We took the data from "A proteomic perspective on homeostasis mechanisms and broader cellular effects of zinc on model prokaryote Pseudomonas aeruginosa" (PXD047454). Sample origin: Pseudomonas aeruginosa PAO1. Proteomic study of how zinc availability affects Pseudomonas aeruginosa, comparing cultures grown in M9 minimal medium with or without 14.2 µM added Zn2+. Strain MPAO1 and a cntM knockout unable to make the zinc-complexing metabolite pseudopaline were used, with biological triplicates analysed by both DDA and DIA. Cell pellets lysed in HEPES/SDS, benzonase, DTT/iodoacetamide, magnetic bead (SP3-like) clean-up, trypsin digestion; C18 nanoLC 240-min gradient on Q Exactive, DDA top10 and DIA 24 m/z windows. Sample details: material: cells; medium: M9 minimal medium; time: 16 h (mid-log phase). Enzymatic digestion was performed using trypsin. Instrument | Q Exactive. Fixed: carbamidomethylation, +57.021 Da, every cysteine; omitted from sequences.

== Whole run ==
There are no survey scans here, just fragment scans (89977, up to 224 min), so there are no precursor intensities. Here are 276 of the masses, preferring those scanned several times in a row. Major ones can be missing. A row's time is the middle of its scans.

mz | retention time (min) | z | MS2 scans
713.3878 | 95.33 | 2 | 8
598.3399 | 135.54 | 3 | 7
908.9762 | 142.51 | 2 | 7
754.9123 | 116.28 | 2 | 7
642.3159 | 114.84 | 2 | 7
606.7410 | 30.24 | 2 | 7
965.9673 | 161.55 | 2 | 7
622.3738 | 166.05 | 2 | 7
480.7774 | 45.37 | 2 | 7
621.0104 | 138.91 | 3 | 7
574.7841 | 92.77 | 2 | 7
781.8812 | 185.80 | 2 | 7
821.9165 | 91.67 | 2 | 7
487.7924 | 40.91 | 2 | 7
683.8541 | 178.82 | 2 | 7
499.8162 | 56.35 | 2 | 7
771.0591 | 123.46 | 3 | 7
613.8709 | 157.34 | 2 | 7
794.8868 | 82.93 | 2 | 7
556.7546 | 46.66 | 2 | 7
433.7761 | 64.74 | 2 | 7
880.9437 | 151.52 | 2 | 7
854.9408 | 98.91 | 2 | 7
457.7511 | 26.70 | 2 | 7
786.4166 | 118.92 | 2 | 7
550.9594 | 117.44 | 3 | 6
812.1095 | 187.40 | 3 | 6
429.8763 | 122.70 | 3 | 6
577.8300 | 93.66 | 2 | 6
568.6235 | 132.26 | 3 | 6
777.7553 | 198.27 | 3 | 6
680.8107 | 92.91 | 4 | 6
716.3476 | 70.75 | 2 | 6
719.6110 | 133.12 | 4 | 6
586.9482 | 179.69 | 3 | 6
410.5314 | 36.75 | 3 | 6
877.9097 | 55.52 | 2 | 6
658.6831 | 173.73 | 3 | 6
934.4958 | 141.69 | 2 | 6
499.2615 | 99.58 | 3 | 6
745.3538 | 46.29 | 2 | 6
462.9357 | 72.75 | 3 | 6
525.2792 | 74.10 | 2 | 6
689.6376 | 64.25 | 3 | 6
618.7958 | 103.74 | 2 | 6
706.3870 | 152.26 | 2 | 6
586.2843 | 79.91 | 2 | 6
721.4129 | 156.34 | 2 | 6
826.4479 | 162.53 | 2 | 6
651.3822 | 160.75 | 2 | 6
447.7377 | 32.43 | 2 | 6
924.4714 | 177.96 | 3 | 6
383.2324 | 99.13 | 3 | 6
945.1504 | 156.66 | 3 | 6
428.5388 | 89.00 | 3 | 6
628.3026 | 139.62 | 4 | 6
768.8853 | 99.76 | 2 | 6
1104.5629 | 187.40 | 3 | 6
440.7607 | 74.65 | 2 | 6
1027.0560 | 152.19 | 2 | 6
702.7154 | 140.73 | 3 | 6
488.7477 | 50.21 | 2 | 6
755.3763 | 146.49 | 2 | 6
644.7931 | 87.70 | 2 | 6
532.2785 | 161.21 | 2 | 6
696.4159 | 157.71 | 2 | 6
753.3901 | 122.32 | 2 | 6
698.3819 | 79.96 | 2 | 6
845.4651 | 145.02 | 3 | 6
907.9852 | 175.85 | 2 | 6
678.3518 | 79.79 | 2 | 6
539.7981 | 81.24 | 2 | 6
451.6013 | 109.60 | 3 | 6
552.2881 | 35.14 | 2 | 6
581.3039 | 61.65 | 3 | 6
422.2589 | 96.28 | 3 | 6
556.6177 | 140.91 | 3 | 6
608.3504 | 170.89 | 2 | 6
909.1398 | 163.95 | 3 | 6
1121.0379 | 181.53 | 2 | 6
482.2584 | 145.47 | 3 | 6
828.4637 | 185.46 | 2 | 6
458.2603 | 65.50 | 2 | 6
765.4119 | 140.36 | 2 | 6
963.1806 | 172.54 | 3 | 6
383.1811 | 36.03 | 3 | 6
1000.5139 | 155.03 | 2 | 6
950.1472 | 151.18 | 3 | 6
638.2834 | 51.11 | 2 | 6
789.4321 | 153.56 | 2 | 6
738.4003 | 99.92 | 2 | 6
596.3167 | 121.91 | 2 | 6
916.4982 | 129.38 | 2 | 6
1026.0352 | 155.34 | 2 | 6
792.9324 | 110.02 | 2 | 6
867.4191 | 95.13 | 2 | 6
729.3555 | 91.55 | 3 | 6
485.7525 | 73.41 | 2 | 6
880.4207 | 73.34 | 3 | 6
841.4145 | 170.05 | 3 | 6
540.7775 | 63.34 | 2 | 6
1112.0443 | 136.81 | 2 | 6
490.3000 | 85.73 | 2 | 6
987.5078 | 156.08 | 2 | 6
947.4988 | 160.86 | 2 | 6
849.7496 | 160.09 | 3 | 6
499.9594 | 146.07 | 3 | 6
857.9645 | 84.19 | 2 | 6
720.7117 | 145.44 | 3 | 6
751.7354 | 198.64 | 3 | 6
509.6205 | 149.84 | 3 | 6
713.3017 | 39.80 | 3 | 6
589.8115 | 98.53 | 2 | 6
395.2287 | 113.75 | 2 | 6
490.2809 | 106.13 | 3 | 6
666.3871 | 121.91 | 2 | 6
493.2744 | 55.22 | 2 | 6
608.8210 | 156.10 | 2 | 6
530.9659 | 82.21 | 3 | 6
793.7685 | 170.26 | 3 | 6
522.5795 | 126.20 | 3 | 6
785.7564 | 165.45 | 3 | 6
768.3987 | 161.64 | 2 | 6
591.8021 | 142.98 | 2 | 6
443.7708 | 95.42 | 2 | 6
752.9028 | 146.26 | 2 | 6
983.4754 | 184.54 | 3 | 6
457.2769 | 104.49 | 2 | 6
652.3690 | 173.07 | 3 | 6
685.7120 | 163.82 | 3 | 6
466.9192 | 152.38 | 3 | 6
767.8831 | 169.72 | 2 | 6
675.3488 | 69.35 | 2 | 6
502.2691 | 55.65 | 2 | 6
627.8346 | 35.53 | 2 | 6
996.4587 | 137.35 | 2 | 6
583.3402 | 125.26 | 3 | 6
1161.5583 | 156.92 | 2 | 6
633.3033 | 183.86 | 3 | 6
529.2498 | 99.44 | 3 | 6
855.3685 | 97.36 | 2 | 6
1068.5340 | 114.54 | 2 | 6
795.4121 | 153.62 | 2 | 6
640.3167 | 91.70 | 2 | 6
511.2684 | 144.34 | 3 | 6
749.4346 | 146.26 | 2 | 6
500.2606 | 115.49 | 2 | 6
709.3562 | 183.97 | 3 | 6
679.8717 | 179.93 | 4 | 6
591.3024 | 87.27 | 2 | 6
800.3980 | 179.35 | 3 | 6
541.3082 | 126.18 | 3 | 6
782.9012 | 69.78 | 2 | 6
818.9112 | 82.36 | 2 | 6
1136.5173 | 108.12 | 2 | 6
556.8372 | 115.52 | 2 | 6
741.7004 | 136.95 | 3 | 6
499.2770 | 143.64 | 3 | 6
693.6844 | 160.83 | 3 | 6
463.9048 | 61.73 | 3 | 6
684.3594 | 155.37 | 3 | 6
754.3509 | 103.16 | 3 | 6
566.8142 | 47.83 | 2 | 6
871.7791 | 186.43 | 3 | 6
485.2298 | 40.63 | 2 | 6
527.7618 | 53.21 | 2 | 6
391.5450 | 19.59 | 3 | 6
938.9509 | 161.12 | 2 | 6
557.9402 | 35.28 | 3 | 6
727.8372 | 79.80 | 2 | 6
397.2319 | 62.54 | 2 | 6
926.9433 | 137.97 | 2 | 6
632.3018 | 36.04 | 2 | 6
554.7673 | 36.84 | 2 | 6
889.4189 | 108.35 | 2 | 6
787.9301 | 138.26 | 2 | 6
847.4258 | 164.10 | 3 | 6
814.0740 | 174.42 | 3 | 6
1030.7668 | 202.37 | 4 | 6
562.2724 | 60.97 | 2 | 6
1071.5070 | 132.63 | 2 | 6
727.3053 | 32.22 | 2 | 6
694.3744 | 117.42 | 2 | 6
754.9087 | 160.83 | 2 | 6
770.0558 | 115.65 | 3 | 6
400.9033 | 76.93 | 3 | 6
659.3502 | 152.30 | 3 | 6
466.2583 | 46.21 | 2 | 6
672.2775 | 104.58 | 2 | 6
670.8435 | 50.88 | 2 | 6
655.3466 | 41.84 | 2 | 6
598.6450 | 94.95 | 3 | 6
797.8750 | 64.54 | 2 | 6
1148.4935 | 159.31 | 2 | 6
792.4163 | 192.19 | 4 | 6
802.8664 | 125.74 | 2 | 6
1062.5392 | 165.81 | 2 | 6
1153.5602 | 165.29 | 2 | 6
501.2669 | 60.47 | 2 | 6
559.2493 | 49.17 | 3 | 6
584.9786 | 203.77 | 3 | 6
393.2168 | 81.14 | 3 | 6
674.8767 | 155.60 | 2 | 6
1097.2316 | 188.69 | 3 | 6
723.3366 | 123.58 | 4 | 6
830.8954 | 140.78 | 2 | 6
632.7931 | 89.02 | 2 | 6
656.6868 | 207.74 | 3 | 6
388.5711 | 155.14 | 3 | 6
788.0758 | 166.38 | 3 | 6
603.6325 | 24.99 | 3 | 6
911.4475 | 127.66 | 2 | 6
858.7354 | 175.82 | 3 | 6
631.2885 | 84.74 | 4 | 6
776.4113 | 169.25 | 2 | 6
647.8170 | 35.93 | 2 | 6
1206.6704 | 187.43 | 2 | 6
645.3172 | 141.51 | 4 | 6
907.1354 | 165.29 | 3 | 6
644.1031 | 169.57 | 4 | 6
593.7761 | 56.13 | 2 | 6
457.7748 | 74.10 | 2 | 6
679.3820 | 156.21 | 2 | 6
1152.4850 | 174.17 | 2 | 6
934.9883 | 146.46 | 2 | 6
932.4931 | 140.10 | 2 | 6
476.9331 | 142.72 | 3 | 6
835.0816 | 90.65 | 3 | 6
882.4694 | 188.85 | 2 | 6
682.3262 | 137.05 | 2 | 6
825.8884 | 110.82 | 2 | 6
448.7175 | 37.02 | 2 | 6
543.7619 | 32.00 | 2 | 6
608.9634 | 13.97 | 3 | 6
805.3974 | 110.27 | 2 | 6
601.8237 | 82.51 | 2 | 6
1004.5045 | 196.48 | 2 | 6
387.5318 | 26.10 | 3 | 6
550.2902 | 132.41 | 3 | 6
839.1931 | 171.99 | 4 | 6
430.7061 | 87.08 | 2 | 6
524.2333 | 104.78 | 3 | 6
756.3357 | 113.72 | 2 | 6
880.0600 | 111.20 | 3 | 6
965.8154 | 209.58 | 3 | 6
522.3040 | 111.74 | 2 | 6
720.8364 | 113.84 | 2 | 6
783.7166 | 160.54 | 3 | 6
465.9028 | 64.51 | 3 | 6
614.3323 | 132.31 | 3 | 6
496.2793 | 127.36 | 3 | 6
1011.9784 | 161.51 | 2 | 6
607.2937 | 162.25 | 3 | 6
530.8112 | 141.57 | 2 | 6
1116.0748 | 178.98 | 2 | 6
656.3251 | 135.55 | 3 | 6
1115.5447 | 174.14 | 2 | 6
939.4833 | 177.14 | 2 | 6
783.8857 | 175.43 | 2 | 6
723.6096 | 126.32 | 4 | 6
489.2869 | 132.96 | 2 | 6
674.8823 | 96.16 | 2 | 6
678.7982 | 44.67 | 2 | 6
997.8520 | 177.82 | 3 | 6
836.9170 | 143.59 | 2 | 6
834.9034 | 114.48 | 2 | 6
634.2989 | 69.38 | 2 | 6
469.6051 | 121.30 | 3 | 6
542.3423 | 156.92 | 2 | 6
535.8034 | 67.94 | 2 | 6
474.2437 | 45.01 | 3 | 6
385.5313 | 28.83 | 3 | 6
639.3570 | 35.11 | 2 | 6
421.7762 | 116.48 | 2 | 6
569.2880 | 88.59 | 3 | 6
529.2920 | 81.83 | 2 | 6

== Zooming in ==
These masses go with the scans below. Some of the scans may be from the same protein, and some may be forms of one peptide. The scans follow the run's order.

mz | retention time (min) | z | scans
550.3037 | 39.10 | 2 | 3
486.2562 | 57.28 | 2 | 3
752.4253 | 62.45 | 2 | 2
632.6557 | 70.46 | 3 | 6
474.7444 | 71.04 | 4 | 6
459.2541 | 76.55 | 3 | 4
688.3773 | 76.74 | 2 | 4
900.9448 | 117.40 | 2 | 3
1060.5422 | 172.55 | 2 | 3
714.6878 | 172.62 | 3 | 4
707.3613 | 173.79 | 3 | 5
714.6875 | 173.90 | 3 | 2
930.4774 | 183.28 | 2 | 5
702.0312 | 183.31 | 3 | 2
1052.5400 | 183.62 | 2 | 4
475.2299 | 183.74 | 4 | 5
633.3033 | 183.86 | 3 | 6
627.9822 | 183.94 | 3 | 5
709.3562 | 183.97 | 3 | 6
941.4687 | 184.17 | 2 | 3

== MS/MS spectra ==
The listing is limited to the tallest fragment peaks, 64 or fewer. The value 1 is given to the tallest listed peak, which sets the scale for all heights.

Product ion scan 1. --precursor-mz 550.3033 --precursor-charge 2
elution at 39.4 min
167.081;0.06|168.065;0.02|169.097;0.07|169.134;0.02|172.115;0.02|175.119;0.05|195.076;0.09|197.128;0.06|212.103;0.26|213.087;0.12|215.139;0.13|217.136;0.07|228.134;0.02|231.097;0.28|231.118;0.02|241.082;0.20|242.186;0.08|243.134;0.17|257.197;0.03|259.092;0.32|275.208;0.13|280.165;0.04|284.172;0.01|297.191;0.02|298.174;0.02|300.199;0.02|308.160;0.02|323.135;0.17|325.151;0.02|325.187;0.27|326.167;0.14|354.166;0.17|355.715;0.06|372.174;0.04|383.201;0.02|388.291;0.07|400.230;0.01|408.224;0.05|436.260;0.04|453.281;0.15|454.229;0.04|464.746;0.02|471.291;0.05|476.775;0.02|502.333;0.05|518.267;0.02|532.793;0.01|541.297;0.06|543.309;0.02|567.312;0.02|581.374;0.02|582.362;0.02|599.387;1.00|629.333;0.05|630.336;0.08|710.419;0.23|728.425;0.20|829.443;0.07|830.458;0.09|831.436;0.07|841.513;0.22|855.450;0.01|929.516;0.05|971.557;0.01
Annotated peaks:
y2 +KK 275.208
y3 +L 388.291
y4 +N 502.333
y5 +P 599.387
y5++ 300.199
y6 +E 728.425
y7 +I 841.513
b2 +EE 259.092
b3 +I 372.174
y2-H2O 257.197
y5-NH3 582.362
y6-H2O 710.419
y6-H2O++ 355.715
y8-H2O++ 476.775
b2-H2O 241.082
b3-H2O 354.166
a2 231.097
parent-H2O++ 541.297
internal PN 212.103
internal EI-CO 215.139
internal NL 228.134
internal LK 242.186
internal EI 243.134
internal PNL 325.187
internal PNLK 453.281
internal IEPN 454.229
Candidate peptides:
- EEIEPNLKK: 99%
Protein: Ketol-acid reductoisomerase (NADP(+)) (ilvC, Q9HVA2)

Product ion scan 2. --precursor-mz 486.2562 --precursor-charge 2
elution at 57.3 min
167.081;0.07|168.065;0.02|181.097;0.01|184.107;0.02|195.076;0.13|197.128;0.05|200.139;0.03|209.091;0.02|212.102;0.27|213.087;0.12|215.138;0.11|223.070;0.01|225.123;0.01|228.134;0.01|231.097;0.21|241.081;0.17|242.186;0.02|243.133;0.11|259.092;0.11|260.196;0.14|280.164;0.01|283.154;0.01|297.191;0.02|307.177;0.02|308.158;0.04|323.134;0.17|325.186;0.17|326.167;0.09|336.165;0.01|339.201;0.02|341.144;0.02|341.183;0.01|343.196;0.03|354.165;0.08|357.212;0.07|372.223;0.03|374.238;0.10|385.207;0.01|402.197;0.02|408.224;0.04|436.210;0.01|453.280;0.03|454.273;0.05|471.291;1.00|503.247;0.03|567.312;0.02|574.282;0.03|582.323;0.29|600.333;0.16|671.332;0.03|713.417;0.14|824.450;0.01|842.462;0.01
Relative to scan 1, this peptide measures about 128.09 Da lighter. Recurring here: scan 1's b2. Moved by the same mass: scan 1's y3 to 260.196 (y2 here), y4 to 374.238 (y3 here), y5 to 471.291 (y4 here), y6 to 600.333 (y5 here), y7 to 713.417 (y6 here).
Annotated peaks:
y2 +LK 260.196
y3 +N 374.238
y4 +P 471.291
y5 +E 600.333
y6 +I 713.417
y6++ 357.212
y7 +E 842.462
b2 +EE 259.092
y2-H2O 242.186
y4-H2O 453.280
y5-H2O 582.323
y7-H2O 824.450
b2-H2O 241.081
b3-H2O 354.165
a2 231.097
internal PN-CO 184.107
internal NL-CO 200.139
internal PN 212.102
internal EI-CO 215.138
internal EI-H2O 225.123
internal NL 228.134
internal EI 243.133
internal EPN-H2O 323.134
internal PNL 325.186
internal EPN 341.144
Candidate peptides:
- EEIEPNLK: 99%
Protein: Ketol-acid reductoisomerase (NADP(+)) (ilvC, Q9HVA2)

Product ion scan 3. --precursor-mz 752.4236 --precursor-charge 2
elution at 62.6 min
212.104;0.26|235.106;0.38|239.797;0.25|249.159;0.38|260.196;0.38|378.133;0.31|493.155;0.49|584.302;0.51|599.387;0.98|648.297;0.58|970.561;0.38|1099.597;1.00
Annotated peaks:
y5 599.387
y8 +EIE 970.561
y9 +E 1099.597
a2 249.159
internal PN 212.104
Candidate peptides:
- LYKEEIEPNLKK: 90%
Protein: Ketol-acid reductoisomerase (NADP(+)) (ilvC, Q9HVA2)

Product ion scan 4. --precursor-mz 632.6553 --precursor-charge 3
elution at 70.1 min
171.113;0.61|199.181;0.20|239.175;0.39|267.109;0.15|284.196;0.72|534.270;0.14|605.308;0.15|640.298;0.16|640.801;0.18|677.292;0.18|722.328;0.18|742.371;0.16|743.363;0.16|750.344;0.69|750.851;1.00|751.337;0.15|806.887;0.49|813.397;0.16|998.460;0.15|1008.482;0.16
Annotated peaks:
y4 534.270
y5 +A 605.308
y6 +H 742.371
y7 +A 813.397
y12++ 640.298
y14++ +GY 750.344
y15++ +I 806.887
b2 +VA 171.113
b3 +I 284.196
y12++ M+1 640.801
y14++ M+1 750.851
Candidate peptides:
- VAIIGYGSQGHAHACNLK: 90%
Protein: Ketol-acid reductoisomerase (NADP(+)) (ilvC, Q9HVA2)

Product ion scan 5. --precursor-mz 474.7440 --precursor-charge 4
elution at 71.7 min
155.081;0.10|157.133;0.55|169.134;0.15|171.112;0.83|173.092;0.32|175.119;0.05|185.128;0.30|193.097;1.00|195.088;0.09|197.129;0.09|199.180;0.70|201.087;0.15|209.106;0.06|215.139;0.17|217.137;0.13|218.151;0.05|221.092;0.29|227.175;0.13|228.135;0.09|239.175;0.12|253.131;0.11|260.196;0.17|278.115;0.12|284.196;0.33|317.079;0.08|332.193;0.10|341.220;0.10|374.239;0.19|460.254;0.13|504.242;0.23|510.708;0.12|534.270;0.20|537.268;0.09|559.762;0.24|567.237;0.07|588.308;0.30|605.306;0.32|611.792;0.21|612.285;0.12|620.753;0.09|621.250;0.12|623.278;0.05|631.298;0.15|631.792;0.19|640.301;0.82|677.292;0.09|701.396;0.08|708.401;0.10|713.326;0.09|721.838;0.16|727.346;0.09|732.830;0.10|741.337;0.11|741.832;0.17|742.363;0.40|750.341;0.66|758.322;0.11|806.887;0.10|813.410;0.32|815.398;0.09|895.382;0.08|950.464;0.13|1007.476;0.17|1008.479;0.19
Same neutral mass as scan 4, at another charge, but 2 min later. Shared peaks include that scan's b3, y4, y5, y6, y7, y12++, y14++ and y15++.
Annotated peaks:
y2 +LK 260.196
y3 +N 374.239
y4 +C 534.270
y5 +A 605.306
y6 +H 742.363
y7 +A 813.410
y8 +H 950.464
y9 +G 1007.476
y9++ 504.242
y11++ +SQ 611.792
y12++ +G 640.301
y13++ +Y 721.838
y14++ +G 750.341
y15++ +I 806.887
b2 +VA 171.112
b3 +I 284.196
y10-NH3++ 559.762
y12-H2O++ 631.298
y12-NH3++ 631.792
y13-NH3++ 713.326
y14-H2O++ 741.337
y14-NH3++ 741.832
internal AI-CO 157.133
internal AI 185.128
internal GY-CO 193.097
internal GH 195.088
internal II-CO 199.180
internal GY 221.092
internal II 227.175
internal NL 228.135
internal GYG 278.115
y9 M+1 1008.479
Candidate peptides:
- VAIIGYGSQGHAHACNLK: 99%
Protein: Ketol-acid reductoisomerase (NADP(+)) (ilvC, Q9HVA2)

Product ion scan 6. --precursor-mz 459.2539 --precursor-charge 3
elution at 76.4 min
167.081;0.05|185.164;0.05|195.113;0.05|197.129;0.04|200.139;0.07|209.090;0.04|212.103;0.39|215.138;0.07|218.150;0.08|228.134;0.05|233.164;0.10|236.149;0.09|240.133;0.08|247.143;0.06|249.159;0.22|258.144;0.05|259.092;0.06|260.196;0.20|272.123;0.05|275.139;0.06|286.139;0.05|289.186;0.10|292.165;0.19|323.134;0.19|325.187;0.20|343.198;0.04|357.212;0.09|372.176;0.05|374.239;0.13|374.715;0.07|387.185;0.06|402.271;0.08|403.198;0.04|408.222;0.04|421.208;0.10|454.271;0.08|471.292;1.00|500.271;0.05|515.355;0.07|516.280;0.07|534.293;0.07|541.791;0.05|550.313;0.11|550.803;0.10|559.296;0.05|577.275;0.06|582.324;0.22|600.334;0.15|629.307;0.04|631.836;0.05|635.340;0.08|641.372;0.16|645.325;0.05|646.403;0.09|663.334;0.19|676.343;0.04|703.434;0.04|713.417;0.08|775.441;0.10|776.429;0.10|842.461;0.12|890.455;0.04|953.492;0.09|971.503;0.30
Against scan 3, this peptide measures about 128.09 Da lighter. Moved by the same mass: that scan's y5 to 471.292 (y4 here), y8 to 842.461 (y7 here), y9 to 971.503 (y8 here).
Annotated peaks:
y2 +LK 260.196
y3 +N 374.239
y4 +P 471.292
y4++ 236.149
y5 +E 600.334
y6 +I 713.417
y6++ 357.212
y7 +E 842.461
y8 +E 971.503
y10++ +YK 631.836
b4 534.293
b5 +E 663.334
y5-H2O 582.324
y8-H2O 953.492
y9-NH3++ 541.791
b4-H2O 516.280
b5-H2O 645.325
a2 249.159
a5 635.340
internal NL-CO 200.139
internal PN 212.103
internal NL 228.134
internal KE-H2O 240.133
internal KE 258.144
internal EE 259.092
internal YK 292.165
internal PNL 325.187
internal EEI 372.176
internal KEE 387.185
internal YKE-H2O 403.198
internal YKE 421.208
internal KEEI 500.271
Candidate peptides:
- LYKEEIEPNLK: 99%
Protein: Ketol-acid reductoisomerase (NADP(+)) (ilvC, Q9HVA2)

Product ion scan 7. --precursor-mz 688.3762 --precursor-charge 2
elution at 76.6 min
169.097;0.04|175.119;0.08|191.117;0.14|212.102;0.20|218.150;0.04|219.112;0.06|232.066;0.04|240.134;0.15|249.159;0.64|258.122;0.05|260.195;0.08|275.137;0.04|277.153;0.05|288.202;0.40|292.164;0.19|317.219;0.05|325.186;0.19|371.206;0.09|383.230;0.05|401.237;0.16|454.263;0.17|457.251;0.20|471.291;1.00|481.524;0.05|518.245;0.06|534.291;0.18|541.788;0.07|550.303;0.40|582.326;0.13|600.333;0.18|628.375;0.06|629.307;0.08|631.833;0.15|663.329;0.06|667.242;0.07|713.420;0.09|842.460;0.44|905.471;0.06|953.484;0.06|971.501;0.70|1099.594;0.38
The same neutral mass as scan 6, at another charge and at about the same time. Shared peaks include scan 6's b5, y2, y4, y5, y6, y7, y8 and y10++.
Annotated peaks:
y2 +LK 260.195
y4 +PN 471.291
y5 +E 600.333
y6 +I 713.420
y7 +E 842.460
y8 +E 971.501
y9 +K 1099.594
y9++ 550.303
y10++ +Y 631.833
b2 +LY 277.153
b4 +KE 534.291
b5 +E 663.329
y4-NH3 454.263
y5-H2O 582.326
y8-H2O 953.484
y9-NH3++ 541.788
a2 249.159
internal PN 212.102
internal YK 292.164
internal PNL 325.186
Candidate peptides:
- LYKEEIEPNLK: 99%
Protein: Ketol-acid reductoisomerase (NADP(+)) (ilvC, Q9HVA2)

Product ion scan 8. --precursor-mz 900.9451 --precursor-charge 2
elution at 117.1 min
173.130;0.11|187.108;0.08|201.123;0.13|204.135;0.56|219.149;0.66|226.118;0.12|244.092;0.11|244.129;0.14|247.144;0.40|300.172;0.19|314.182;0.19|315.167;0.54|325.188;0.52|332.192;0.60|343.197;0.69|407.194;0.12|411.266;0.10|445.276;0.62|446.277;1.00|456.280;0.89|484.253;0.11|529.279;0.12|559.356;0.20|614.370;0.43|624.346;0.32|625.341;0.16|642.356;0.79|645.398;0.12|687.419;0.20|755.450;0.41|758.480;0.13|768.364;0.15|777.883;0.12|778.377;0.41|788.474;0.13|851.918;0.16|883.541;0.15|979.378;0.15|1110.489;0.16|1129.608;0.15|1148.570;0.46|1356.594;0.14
Annotated peaks:
y2 +GK 204.135
y3 +Q 332.192
y4 +I 445.276
y6 +SI 645.398
y7 +L 758.480
y10 +DCD 1148.570
y13++ +YDK 777.883
b2 +VF 247.144
b6 768.364
b11 1356.594
y2-NH3 187.108
y3-H2O 314.182
y3-NH3 315.167
a2 219.149
internal YDK 407.194
Candidate peptides:
- VFYDKDCDLSIIQGK: 99%
Protein: Ketol-acid reductoisomerase (NADP(+)) (ilvC, Q9HVA2)

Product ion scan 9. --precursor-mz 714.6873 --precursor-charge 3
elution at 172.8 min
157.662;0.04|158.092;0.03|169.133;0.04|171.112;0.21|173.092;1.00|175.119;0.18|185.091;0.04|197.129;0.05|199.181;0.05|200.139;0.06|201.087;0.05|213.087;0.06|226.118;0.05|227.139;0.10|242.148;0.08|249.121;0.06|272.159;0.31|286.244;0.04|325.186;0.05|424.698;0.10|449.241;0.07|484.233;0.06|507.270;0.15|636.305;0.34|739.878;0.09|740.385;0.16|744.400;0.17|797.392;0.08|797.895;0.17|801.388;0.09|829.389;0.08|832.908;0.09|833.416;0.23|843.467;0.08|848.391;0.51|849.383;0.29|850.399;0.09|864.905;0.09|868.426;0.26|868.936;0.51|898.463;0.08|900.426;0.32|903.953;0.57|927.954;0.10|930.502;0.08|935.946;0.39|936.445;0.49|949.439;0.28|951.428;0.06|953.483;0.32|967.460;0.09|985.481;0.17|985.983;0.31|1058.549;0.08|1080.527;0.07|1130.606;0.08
Annotated peaks:
y1 +R 175.119
y4 +FQG 507.270
y5 +E 636.305
y7 +PD 848.391
y7++ 424.698
y8 +T 949.439
y14++ 829.389
y15++ +A 864.905
y16++ +A 900.426
y17++ +A 935.946
y18++ +V 985.481
b2 +TA 173.092
b3 +V 272.159
b10 967.460
b11 +I 1080.527
y1-NH3 158.092
y14-CH4SO++ 797.392
y15-CH4SO++ 832.908
y16-CH4SO++ 868.426
y17-CH4SO++ 903.953
y18-CH4SO++ 953.483
b4-H2O 325.186
internal AV 171.112
internal PD-CO 185.091
internal PD 213.087
internal AVA 242.148
y17++ M+1 936.445
y18++ M+1 985.983
Candidate peptides:
- TAVAAADVVM[+15.9949]ILTPDEFQGR plus a sodium ion in place of a proton (+21.982 Da), site not determined: 90%
Protein: Ketol-acid reductoisomerase (NADP(+)) (ilvC, Q9HVA2)

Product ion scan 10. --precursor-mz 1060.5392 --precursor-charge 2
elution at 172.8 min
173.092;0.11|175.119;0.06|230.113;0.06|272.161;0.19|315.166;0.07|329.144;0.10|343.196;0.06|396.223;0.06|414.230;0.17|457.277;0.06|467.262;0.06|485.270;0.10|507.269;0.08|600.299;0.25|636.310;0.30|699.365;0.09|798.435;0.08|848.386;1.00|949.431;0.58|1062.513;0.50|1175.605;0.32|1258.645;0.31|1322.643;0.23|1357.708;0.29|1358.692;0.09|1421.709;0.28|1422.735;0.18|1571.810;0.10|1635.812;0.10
Against scan 9, this peptide measures about 21.98 Da lighter. The peaks in common include that scan's b2, b3, y1, y4, y5, y7 and y8.
Annotated peaks:
y1 +R 175.119
y4 +FQG 507.269
y5 +E 636.310
y7 +PD 848.386
y8 +T 949.431
y9 +L 1062.513
y10 +I 1175.605
y11 +M[+15.9949] 1322.643
y12 +V 1421.709
y14 +DV 1635.812
b2 +TA 173.092
b3 +V 272.161
b4 +A 343.196
b5 +A 414.230
b6 +A 485.270
b7 +D 600.299
b8 +V 699.365
b9 +V 798.435
y11-CH4SO 1258.645
y12-CH4SO 1357.708
y14-CH4SO 1571.810
b5-H2O 396.223
b6-H2O 467.262
a6 457.277
internal AAAD 329.144
Candidate peptides:
- TAVAAADVVM[+15.9949]ILTPDEFQGR: 99%
Protein: Ketol-acid reductoisomerase (NADP(+)) (ilvC, Q9HVA2)

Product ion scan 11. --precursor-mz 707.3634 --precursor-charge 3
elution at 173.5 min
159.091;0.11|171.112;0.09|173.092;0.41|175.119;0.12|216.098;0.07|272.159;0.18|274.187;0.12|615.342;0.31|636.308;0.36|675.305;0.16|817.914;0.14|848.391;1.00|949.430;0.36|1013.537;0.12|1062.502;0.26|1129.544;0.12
The same neutral mass as scan 10, at another charge. Shared peaks include that scan's b2, b3, y1, y5, y7, y8 and y9.
Annotated peaks:
y1 +R 175.119
y5 636.308
y7 +PD 848.391
y8 +T 949.430
y9 +L 1062.502
b2 +TA 173.092
b3 +V 272.159
internal AV 171.112
Candidate peptides:
- TAVAAADVVM[+15.9949]ILTPDEFQGR: 90%
Protein: Ketol-acid reductoisomerase (NADP(+)) (ilvC, Q9HVA2)

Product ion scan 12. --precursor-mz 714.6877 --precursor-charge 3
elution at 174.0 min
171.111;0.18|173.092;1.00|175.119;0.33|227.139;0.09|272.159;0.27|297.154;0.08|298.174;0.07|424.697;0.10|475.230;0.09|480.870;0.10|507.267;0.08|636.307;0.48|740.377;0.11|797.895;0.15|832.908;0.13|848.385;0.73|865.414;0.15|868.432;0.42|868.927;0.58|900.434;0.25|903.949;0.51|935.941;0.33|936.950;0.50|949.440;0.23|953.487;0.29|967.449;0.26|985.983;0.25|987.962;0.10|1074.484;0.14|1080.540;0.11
Same precursor as scan 9. Shared peaks include that scan's y1, y4, y5, y7, y7++, y8, y16++ and y17++.
Annotated peaks:
y1 +R 175.119
y4 +FQG 507.267
y5 +E 636.307
y7 +PD 848.385
y7++ 424.697
y8 +T 949.440
y16++ 900.434
y17++ +A 935.941
b2 +TA 173.092
b3 +V 272.159
b10 967.449
b11 +I 1080.540
y16-CH4SO++ 868.432
y17-CH4SO++ 903.949
internal AV 171.111
y16-CH4SO++ M+1 868.927
Candidate peptides:
- TAVAAADVVM[+15.9949]ILTPDEFQGR, carrying a sodium ion in place of a proton (+21.982 Da) at an undetermined site: 90%
Protein: Ketol-acid reductoisomerase (NADP(+)) (ilvC, Q9HVA2)

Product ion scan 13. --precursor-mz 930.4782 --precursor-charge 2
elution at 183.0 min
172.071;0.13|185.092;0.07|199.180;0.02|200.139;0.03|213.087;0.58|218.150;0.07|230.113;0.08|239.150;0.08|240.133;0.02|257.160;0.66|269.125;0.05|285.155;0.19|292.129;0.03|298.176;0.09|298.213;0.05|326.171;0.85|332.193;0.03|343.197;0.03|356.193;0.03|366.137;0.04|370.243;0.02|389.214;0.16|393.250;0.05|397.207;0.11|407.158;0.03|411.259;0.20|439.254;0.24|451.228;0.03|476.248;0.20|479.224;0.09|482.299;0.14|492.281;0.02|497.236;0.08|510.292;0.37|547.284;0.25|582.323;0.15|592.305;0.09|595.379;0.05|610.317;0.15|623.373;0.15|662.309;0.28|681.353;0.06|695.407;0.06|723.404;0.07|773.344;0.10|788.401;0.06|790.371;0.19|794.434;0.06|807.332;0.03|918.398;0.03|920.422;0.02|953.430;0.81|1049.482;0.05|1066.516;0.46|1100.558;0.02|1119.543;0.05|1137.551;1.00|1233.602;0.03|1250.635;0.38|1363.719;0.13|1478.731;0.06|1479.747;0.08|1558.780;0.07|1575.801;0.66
Annotated peaks:
y2 +AK 218.150
y3 +N 332.193
y4 +G 389.214
y5 +S 476.248
y6 +A 547.284
y7 +D 662.309
y8 +Q 790.371
y9 +Y 953.430
y10 +I 1066.516
y11 +A 1137.551
y12 +I 1250.635
y13 +L 1363.719
y15 +PD 1575.801
y15++ 788.401
b3 +GGG 172.071
b4 +I 285.155
b6 +PD 497.236
b7 +L 610.317
b8 +I 723.404
b9 +A 794.434
y2-H2O 200.139
y8-NH3 773.344
y10-NH3 1049.482
y11-H2O 1119.543
y12-NH3 1233.602
y15-NH3 1558.780
b6-H2O 479.224
b7-H2O 592.305
a4 257.160
a7 582.323
a8 695.407
internal PD-CO 185.092
internal PD 213.087
internal YQ 292.129
internal LIA 298.213
internal IPD 326.171
internal YQD 407.158
internal IPDL 439.254
internal PDLIA 510.292
internal PDLIAI 623.373
Candidate peptides:
- GGGIPDLIAIYQDASGNAK: 99%
Protein: Ketol-acid reductoisomerase (NADP(+)) (ilvC, Q9HVA2)

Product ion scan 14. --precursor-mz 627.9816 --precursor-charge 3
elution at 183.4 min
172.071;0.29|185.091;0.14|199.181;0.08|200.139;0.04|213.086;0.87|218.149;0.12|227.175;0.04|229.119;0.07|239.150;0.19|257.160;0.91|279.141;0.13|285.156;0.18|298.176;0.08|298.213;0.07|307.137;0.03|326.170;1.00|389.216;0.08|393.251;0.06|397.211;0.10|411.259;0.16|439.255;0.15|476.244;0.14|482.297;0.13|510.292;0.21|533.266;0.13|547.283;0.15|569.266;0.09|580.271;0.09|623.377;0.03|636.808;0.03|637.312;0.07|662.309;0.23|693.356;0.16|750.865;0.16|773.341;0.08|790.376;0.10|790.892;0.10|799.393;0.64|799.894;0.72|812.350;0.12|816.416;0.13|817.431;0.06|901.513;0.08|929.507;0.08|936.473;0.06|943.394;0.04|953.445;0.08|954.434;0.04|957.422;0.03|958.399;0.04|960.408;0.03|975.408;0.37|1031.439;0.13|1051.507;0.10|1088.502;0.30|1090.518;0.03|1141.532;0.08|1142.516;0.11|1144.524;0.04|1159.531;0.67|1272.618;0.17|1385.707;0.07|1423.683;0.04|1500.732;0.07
Against scan 13, this peptide measures about 21.98 Da heavier. The peaks in common include scan 13's b3, b4, y2, y4, y5 and y6. Shifted by that mass: scan 13's y8 to 812.350, y9 to 975.408, y10 to 1088.502, y11 to 1159.531, y12 to 1272.618.
Annotated peaks:
y2 +AK 218.149
y4 +GN 389.216
y5 +S 476.244
y6 +A 547.283
y8 +QD[+21.9819] 812.350
y9 +Y 975.408
y10 +I 1088.502
y11 +A 1159.531
y11++ 580.271
y12 +I 1272.618
y12++ 636.808
y13 +L 1385.707
y13++ 693.356
y14 +D 1500.732
y14++ 750.865
y15++ +P 799.393
b3 +GGG 172.071
b4 +I 285.156
y2-H2O 200.139
y9-NH3 958.399
y11-H2O 1141.532
y11-NH3 1142.516
y15-H2O++ 790.376
y15-NH3++ 790.892
a4 257.160
internal LIA 298.213
internal IPD 326.170
internal IPDL 439.255
internal PDLIA 510.292
internal PDLIAI 623.377
y15++ M+1 799.894
Candidate peptides:
- GGGIPDLIAIYQDASGNAK + a sodium ion in place of a proton (+21.982 Da) (site open): 90%
Protein: Ketol-acid reductoisomerase (NADP(+)) (ilvC, Q9HVA2)

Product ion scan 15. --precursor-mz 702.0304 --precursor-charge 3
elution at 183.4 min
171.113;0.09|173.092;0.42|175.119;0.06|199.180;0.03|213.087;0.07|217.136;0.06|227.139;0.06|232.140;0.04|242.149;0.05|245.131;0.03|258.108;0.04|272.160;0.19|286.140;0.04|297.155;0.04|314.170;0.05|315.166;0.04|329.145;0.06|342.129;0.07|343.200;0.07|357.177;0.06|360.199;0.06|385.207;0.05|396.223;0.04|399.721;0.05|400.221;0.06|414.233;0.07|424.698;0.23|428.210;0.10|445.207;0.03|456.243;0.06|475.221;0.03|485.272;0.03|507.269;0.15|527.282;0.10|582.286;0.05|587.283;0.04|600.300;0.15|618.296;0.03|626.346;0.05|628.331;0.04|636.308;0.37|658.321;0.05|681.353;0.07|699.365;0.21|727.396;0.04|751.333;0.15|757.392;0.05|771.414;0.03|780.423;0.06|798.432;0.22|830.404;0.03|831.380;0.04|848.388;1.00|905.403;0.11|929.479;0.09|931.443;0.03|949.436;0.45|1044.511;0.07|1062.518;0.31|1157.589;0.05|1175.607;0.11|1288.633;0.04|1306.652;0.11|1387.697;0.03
Compared with scan 10, this peptide measures about 15.99 Da lighter. The peaks in common include that scan's b9, y1, y4, y5, y7, y8, y9 and y10. Moved by the same mass: that scan's y11 to 1306.652.
Annotated peaks:
y1 +R 175.119
y2 +G 232.140
y3 +Q 360.199
y4 +F 507.269
y5 +E 636.308
y6 +D 751.333
y7 +P 848.388
y7++ 424.698
y8 +T 949.436
y8++ 475.221
y9 +L 1062.518
y10 +I 1175.607
y11 +M 1306.652
b2 +TA 173.092
b3 +V 272.160
b4 +A 343.200
b5 +A 414.233
b6 +A 485.272
b7 +D 600.300
b8 +V 699.365
b9 +V 798.432
b10 +M 929.479
y5-H2O 618.296
y9-H2O 1044.511
y10-H2O 1157.589
y11-H2O 1288.633
y12-H2O 1387.697
b5-H2O 396.223
b7-H2O 582.286
b8-H2O 681.353
b9-H2O 780.423
internal AV 171.113
internal PD 213.087
internal MI-CO 217.136
internal AVA 242.149
internal MI 245.131
internal AAD 258.108
internal ADV 286.140
internal DVV 314.170
internal AAAD 329.145
internal PDE 342.129
internal AADV 357.177
internal ADVV 385.207
Candidate peptides:
- TAVAAADVVMILTPDEFQGR: 99%
Protein: Ketol-acid reductoisomerase (NADP(+)) (ilvC, Q9HVA2)

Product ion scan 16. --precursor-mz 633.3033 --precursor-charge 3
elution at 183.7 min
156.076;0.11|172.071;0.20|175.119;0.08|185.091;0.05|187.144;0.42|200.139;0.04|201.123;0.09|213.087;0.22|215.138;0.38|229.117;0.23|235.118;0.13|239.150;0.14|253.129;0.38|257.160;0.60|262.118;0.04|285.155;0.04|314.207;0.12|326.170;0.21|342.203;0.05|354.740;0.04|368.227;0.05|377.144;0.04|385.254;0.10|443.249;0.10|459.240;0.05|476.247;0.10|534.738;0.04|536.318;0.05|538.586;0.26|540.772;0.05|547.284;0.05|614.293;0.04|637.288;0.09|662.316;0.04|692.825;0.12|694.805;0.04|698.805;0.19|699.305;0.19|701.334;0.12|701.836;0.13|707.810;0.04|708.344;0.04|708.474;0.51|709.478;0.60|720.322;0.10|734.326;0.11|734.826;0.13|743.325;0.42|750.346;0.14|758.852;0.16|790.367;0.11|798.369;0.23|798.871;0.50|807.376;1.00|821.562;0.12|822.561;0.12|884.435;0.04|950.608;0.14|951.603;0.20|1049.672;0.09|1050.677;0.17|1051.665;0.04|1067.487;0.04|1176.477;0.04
Annotated peaks: no assignments
Candidate peptides: no reliable match

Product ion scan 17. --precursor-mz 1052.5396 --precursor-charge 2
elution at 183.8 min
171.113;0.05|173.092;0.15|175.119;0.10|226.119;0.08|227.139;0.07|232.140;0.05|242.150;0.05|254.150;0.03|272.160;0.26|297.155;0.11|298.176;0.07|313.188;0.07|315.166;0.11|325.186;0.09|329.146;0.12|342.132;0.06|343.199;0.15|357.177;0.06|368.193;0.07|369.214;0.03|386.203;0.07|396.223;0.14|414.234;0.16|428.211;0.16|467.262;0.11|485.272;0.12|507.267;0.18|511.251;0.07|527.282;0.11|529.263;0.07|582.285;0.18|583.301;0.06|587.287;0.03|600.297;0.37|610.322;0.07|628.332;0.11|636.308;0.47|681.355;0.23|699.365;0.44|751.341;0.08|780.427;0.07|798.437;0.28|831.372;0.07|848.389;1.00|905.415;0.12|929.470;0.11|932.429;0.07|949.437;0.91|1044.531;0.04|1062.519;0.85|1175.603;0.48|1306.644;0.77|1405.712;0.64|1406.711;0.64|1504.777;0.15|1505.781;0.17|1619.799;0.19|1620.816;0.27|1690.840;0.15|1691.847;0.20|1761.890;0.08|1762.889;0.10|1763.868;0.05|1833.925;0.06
The same neutral mass as scan 15, in a different charge state and at about the same time. The peaks in common include that scan's y4, y5, y6, y7, y8, y9, y10 and y11.
Annotated peaks:
y1 +R 175.119
y2 +G 232.140
y4 +FQ 507.267
y5 +E 636.308
y6 +D 751.341
y7 +P 848.389
y8 +T 949.437
y9 +L 1062.519
y10 +I 1175.603
y11 +M 1306.644
y12 +V 1405.712
y13 +V 1504.777
y14 +D 1619.799
y15 +A 1690.840
y16 +A 1761.890
b2 +TA 173.092
b3 +V 272.160
b4 +A 343.199
b5 +A 414.234
b6 +A 485.272
b7 +D 600.297
b8 +V 699.365
b9 +V 798.437
b10 +M 929.470
b3-H2O 254.150
b4-H2O 325.186
b5-H2O 396.223
b6-H2O 467.262
b7-H2O 582.285
b8-H2O 681.355
b9-H2O 780.427
internal AV 171.113
internal AVA 242.150
internal AVAA 313.188
internal AAAD 329.146
internal PDE 342.132
internal AADV 357.177
y12 M+1 1406.711
y13 M+1 1505.781
y14 M+1 1620.816
y15 M+1 1691.847
y16 M+1 1762.889
Candidate peptides:
- TAVAAADVVMILTPDEFQGR: 99%
Protein: Ketol-acid reductoisomerase (NADP(+)) (ilvC, Q9HVA2)

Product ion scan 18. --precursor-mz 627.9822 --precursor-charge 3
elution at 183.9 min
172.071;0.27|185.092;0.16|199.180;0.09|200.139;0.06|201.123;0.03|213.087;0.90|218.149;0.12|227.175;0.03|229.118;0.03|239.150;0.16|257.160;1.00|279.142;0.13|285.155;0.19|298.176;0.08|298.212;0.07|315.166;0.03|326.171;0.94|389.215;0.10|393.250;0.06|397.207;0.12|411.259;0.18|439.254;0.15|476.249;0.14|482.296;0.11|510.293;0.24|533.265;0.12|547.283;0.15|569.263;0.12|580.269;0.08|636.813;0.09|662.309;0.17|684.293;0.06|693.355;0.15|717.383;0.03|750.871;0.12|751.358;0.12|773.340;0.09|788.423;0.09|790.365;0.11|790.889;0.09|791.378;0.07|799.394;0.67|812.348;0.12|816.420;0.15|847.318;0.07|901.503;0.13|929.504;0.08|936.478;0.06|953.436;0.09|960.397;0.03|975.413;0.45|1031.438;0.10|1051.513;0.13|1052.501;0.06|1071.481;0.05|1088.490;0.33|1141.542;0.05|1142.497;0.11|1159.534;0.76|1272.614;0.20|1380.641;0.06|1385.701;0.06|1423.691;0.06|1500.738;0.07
The same precursor as scan 14. The peaks in common include scan 14's y11++, y12, y12++, y13, y13++, y14, y14++ and y15++.
Annotated peaks:
y2 +AK 218.149
y4 +GN 389.215
y5 +S 476.249
y6 +A 547.283
y7 +D[+21.9819] 684.293
y8 +Q 812.348
y9 +Y 975.413
y10 +I 1088.490
y11 +A 1159.534
y11++ 580.269
y12 +I 1272.614
y12++ 636.813
y13 +L 1385.701
y13++ 693.355
y14 +D 1500.738
y14++ 750.871
y15++ +P 799.394
b3 +GGG 172.071
b4 +I 285.155
y2-H2O 200.139
y2-NH3 201.123
y3-NH3 315.166
y10-NH3 1071.481
y11-NH3 1142.497
y15-NH3++ 790.889
a4 257.160
internal PD-CO 185.092
internal LI-CO 199.180
internal PD 213.087
internal LI 227.175
internal DL 229.118
internal LIA 298.212
internal IPD 326.171
internal IPDL 439.254
internal PDLIA 510.293
Candidate peptides:
- GGGIPDLIAIYQDASGNAK and a sodium ion in place of a proton (+21.982 Da), position not fixed by the fragments: 90%
Protein: Ketol-acid reductoisomerase (NADP(+)) (ilvC, Q9HVA2)

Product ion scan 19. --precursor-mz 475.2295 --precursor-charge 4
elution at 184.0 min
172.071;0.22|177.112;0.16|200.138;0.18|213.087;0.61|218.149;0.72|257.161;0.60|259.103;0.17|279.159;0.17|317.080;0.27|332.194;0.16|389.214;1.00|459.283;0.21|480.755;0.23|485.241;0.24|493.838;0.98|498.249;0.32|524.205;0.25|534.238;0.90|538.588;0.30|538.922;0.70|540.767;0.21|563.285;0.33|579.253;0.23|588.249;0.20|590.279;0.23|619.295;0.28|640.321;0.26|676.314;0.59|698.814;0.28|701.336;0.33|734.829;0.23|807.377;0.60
Annotated peaks:
y2 +AK 218.149
y3 +N 332.194
y4 +G 389.214
y11++ 588.249
y13++ +LI 701.336
y15++ +PD 807.377
b3 +GGG 172.071
y2-H2O 200.138
y11-H2O++ 579.253
internal SGN 259.103
Candidate peptides:
- GGGIPDLIAIYQDASGNAK and a calcium ion in place of two protons (+37.947 Da), position not fixed by the fragments: 40%
- other: 60%
Protein: Ketol-acid reductoisomerase (NADP(+)) (ilvC, Q9HVA2), if the peptide is right

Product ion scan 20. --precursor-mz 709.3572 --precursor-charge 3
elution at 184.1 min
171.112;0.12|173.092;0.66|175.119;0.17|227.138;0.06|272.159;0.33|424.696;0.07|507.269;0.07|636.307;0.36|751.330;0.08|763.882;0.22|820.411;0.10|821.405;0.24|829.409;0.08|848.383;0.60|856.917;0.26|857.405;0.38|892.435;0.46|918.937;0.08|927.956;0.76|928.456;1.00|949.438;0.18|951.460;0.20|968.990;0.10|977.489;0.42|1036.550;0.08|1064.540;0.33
Compared with scan 9, the neutral mass is about 15.99 Da lighter. The peaks in common include scan 9's b2, b3, y1, y4, y5, y7, y7++ and y8. Shifted by that mass, divided by the ion's charge: scan 9's b10 to 951.460, b11 to 1064.540, y14++ to 821.405, y15++ to 856.917, y16++ to 892.435.
Annotated peaks:
y1 +R 175.119
y4 +FQG 507.269
y5 +E 636.307
y6 +D 751.330
y7 +P 848.383
y7++ 424.696
y8 +T 949.438
y14++ 821.405
y15++ +A 856.917
y16++ +A 892.435
y17++ +A 927.956
y18++ +V 977.489
b2 +TA 173.092
b3 +V 272.159
b9 820.411
b10 +M 951.460
b11 +I 1064.540
y17-H2O++ 918.937
y18-NH3++ 968.990
a11 1036.550
internal AV 171.112
y17++ M+1 928.456
Candidate peptides:
- TAVAAADVVMILTPDEFQGR with a sodium ion in place of a proton (+21.982 Da) (unlocalised): 90%
Protein: Ketol-acid reductoisomerase (NADP(+)) (ilvC, Q9HVA2)

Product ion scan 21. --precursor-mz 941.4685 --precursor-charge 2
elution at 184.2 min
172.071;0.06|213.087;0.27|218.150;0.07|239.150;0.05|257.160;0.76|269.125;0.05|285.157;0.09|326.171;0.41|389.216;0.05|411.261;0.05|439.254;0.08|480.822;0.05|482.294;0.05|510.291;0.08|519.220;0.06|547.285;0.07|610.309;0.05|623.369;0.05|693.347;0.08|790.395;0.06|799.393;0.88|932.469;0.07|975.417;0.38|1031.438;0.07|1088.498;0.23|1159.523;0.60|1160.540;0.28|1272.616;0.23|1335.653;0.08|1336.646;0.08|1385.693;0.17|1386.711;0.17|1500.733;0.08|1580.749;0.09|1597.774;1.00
The same neutral mass as scan 14, in a different charge state. Recurring here: that scan's y9, y10, y11, y12, y13, y13++, y14 and y15++.
Annotated peaks:
y2 +AK 218.150
y4 +GN 389.216
y6 +AS 547.285
y9 +YQD[+21.9819] 975.417
y10 +I 1088.498
y11 +A 1159.523
y12 +I 1272.616
y13 +L 1385.693
y13++ 693.347
y14 +D 1500.733
y15 +P 1597.774
y15++ 799.393
b3 +GGG 172.071
b4 +I 285.157
b7 +PDL 610.309
b13 1335.653
y15-NH3 1580.749
y15-H2O++ 790.395
a4 257.160
parent-H2O++ 932.469
internal PD 213.087
internal IPD 326.171
internal IPDL 439.254
internal PDLIA 510.291
b13 M+1 1336.646
Candidate peptides:
- GGGIPDLIAIYQDASGNAK, carrying a sodium ion in place of a proton (+21.982 Da) at an undetermined site: 90%
Protein: Ketol-acid reductoisomerase (NADP(+)) (ilvC, Q9HVA2)

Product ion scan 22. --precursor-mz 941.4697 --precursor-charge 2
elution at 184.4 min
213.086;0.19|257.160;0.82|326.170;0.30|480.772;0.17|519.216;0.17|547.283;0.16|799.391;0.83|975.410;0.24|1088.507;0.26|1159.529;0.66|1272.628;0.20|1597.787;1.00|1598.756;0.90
Annotated peaks:
y6 547.283
y9 +YQD[+21.9819] 975.410
y10 +I 1088.507
y11 +A 1159.529
y12 +I 1272.628
y15 +PDL 1597.787
y15++ 799.391
internal PD 213.086
internal IPD 326.170
Candidate peptides:
- GGGIPDLIAIYQDASGNAK with a sodium ion in place of a proton (+21.982 Da) (unlocalised): 40%
- other: 60%
Protein: Ketol-acid reductoisomerase (NADP(+)) (ilvC, Q9HVA2), if the peptide is right

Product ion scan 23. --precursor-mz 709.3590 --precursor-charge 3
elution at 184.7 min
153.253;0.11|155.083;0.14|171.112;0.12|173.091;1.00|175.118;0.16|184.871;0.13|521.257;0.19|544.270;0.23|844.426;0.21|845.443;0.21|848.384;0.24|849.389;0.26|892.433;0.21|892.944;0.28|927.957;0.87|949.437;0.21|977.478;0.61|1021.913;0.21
Annotated peaks:
y1 +R 175.118
y7 848.384
y8 +T 949.437
y16++ 892.433
y17++ +A 927.957
y18++ +V 977.478
b2 +TA 173.091
b2-H2O 155.083
internal AV 171.112
Candidate peptides:
- TAVAAADVVMILTPDEFQGR, carrying a sodium ion in place of a proton (+21.982 Da) at an undetermined site: 40%
- other: 60%
Protein: Ketol-acid reductoisomerase (NADP(+)) (ilvC, Q9HVA2), if the peptide is right

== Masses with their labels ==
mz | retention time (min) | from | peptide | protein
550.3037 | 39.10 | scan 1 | EEIEPNLKK | ilvC
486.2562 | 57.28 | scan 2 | EEIEPNLK | ilvC
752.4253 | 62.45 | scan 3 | LYKEEIEPNLKK | ilvC
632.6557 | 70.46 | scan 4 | VAIIGYGSQGHAHACNLK | ilvC
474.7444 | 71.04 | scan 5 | VAIIGYGSQGHAHACNLK | ilvC
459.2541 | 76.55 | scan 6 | LYKEEIEPNLK | ilvC
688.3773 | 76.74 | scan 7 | LYKEEIEPNLK | ilvC
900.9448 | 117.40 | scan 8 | VFYDKDCDLSIIQGK | ilvC
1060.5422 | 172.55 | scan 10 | TAVAAADVVM[+15.9949]ILTPDEFQGR | ilvC
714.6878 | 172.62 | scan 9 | TAVAAADVVM[+15.9949]ILTPDEFQGR with a sodium ion in place of a proton (+21.982 Da) (unlocalised) | ilvC
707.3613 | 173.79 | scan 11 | TAVAAADVVM[+15.9949]ILTPDEFQGR | ilvC
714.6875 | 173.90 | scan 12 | TAVAAADVVM[+15.9949]ILTPDEFQGR, carrying a sodium ion in place of a proton (+21.982 Da) at an undetermined site | ilvC
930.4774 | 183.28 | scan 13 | GGGIPDLIAIYQDASGNAK | ilvC
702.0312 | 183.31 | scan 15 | TAVAAADVVMILTPDEFQGR | ilvC
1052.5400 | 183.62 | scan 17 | TAVAAADVVMILTPDEFQGR | ilvC
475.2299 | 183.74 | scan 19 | GGGIPDLIAIYQDASGNAK, carrying a calcium ion in place of two protons (+37.947 Da) at an undetermined site (only a guess) | ilvC, if the peptide is right
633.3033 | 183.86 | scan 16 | unassigned | -
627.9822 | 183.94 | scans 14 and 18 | GGGIPDLIAIYQDASGNAK, carrying a sodium ion in place of a proton (+21.982 Da) at an undetermined site | ilvC
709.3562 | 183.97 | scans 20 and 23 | TAVAAADVVMILTPDEFQGR + a sodium ion in place of a proton (+21.982 Da) (site open) | ilvC
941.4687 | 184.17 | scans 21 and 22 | GGGIPDLIAIYQDASGNAK with a sodium ion in place of a proton (+21.982 Da); the site is not settled | ilvC

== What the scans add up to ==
- Scans 1, 2, 3, 4, 5, 6, 7, 8, 9, 10, 11, 12, 13, 14, 15, 17, 18, 20 and 21: 8 peptides of Ketol-acid reductoisomerase (NADP(+)) (ilvC, Q9HVA2). These scans cover residues 3-17, 19-36, 68-99 and 143-161 of its 338 residues. Scans 19, 22 and 23 may belong here too.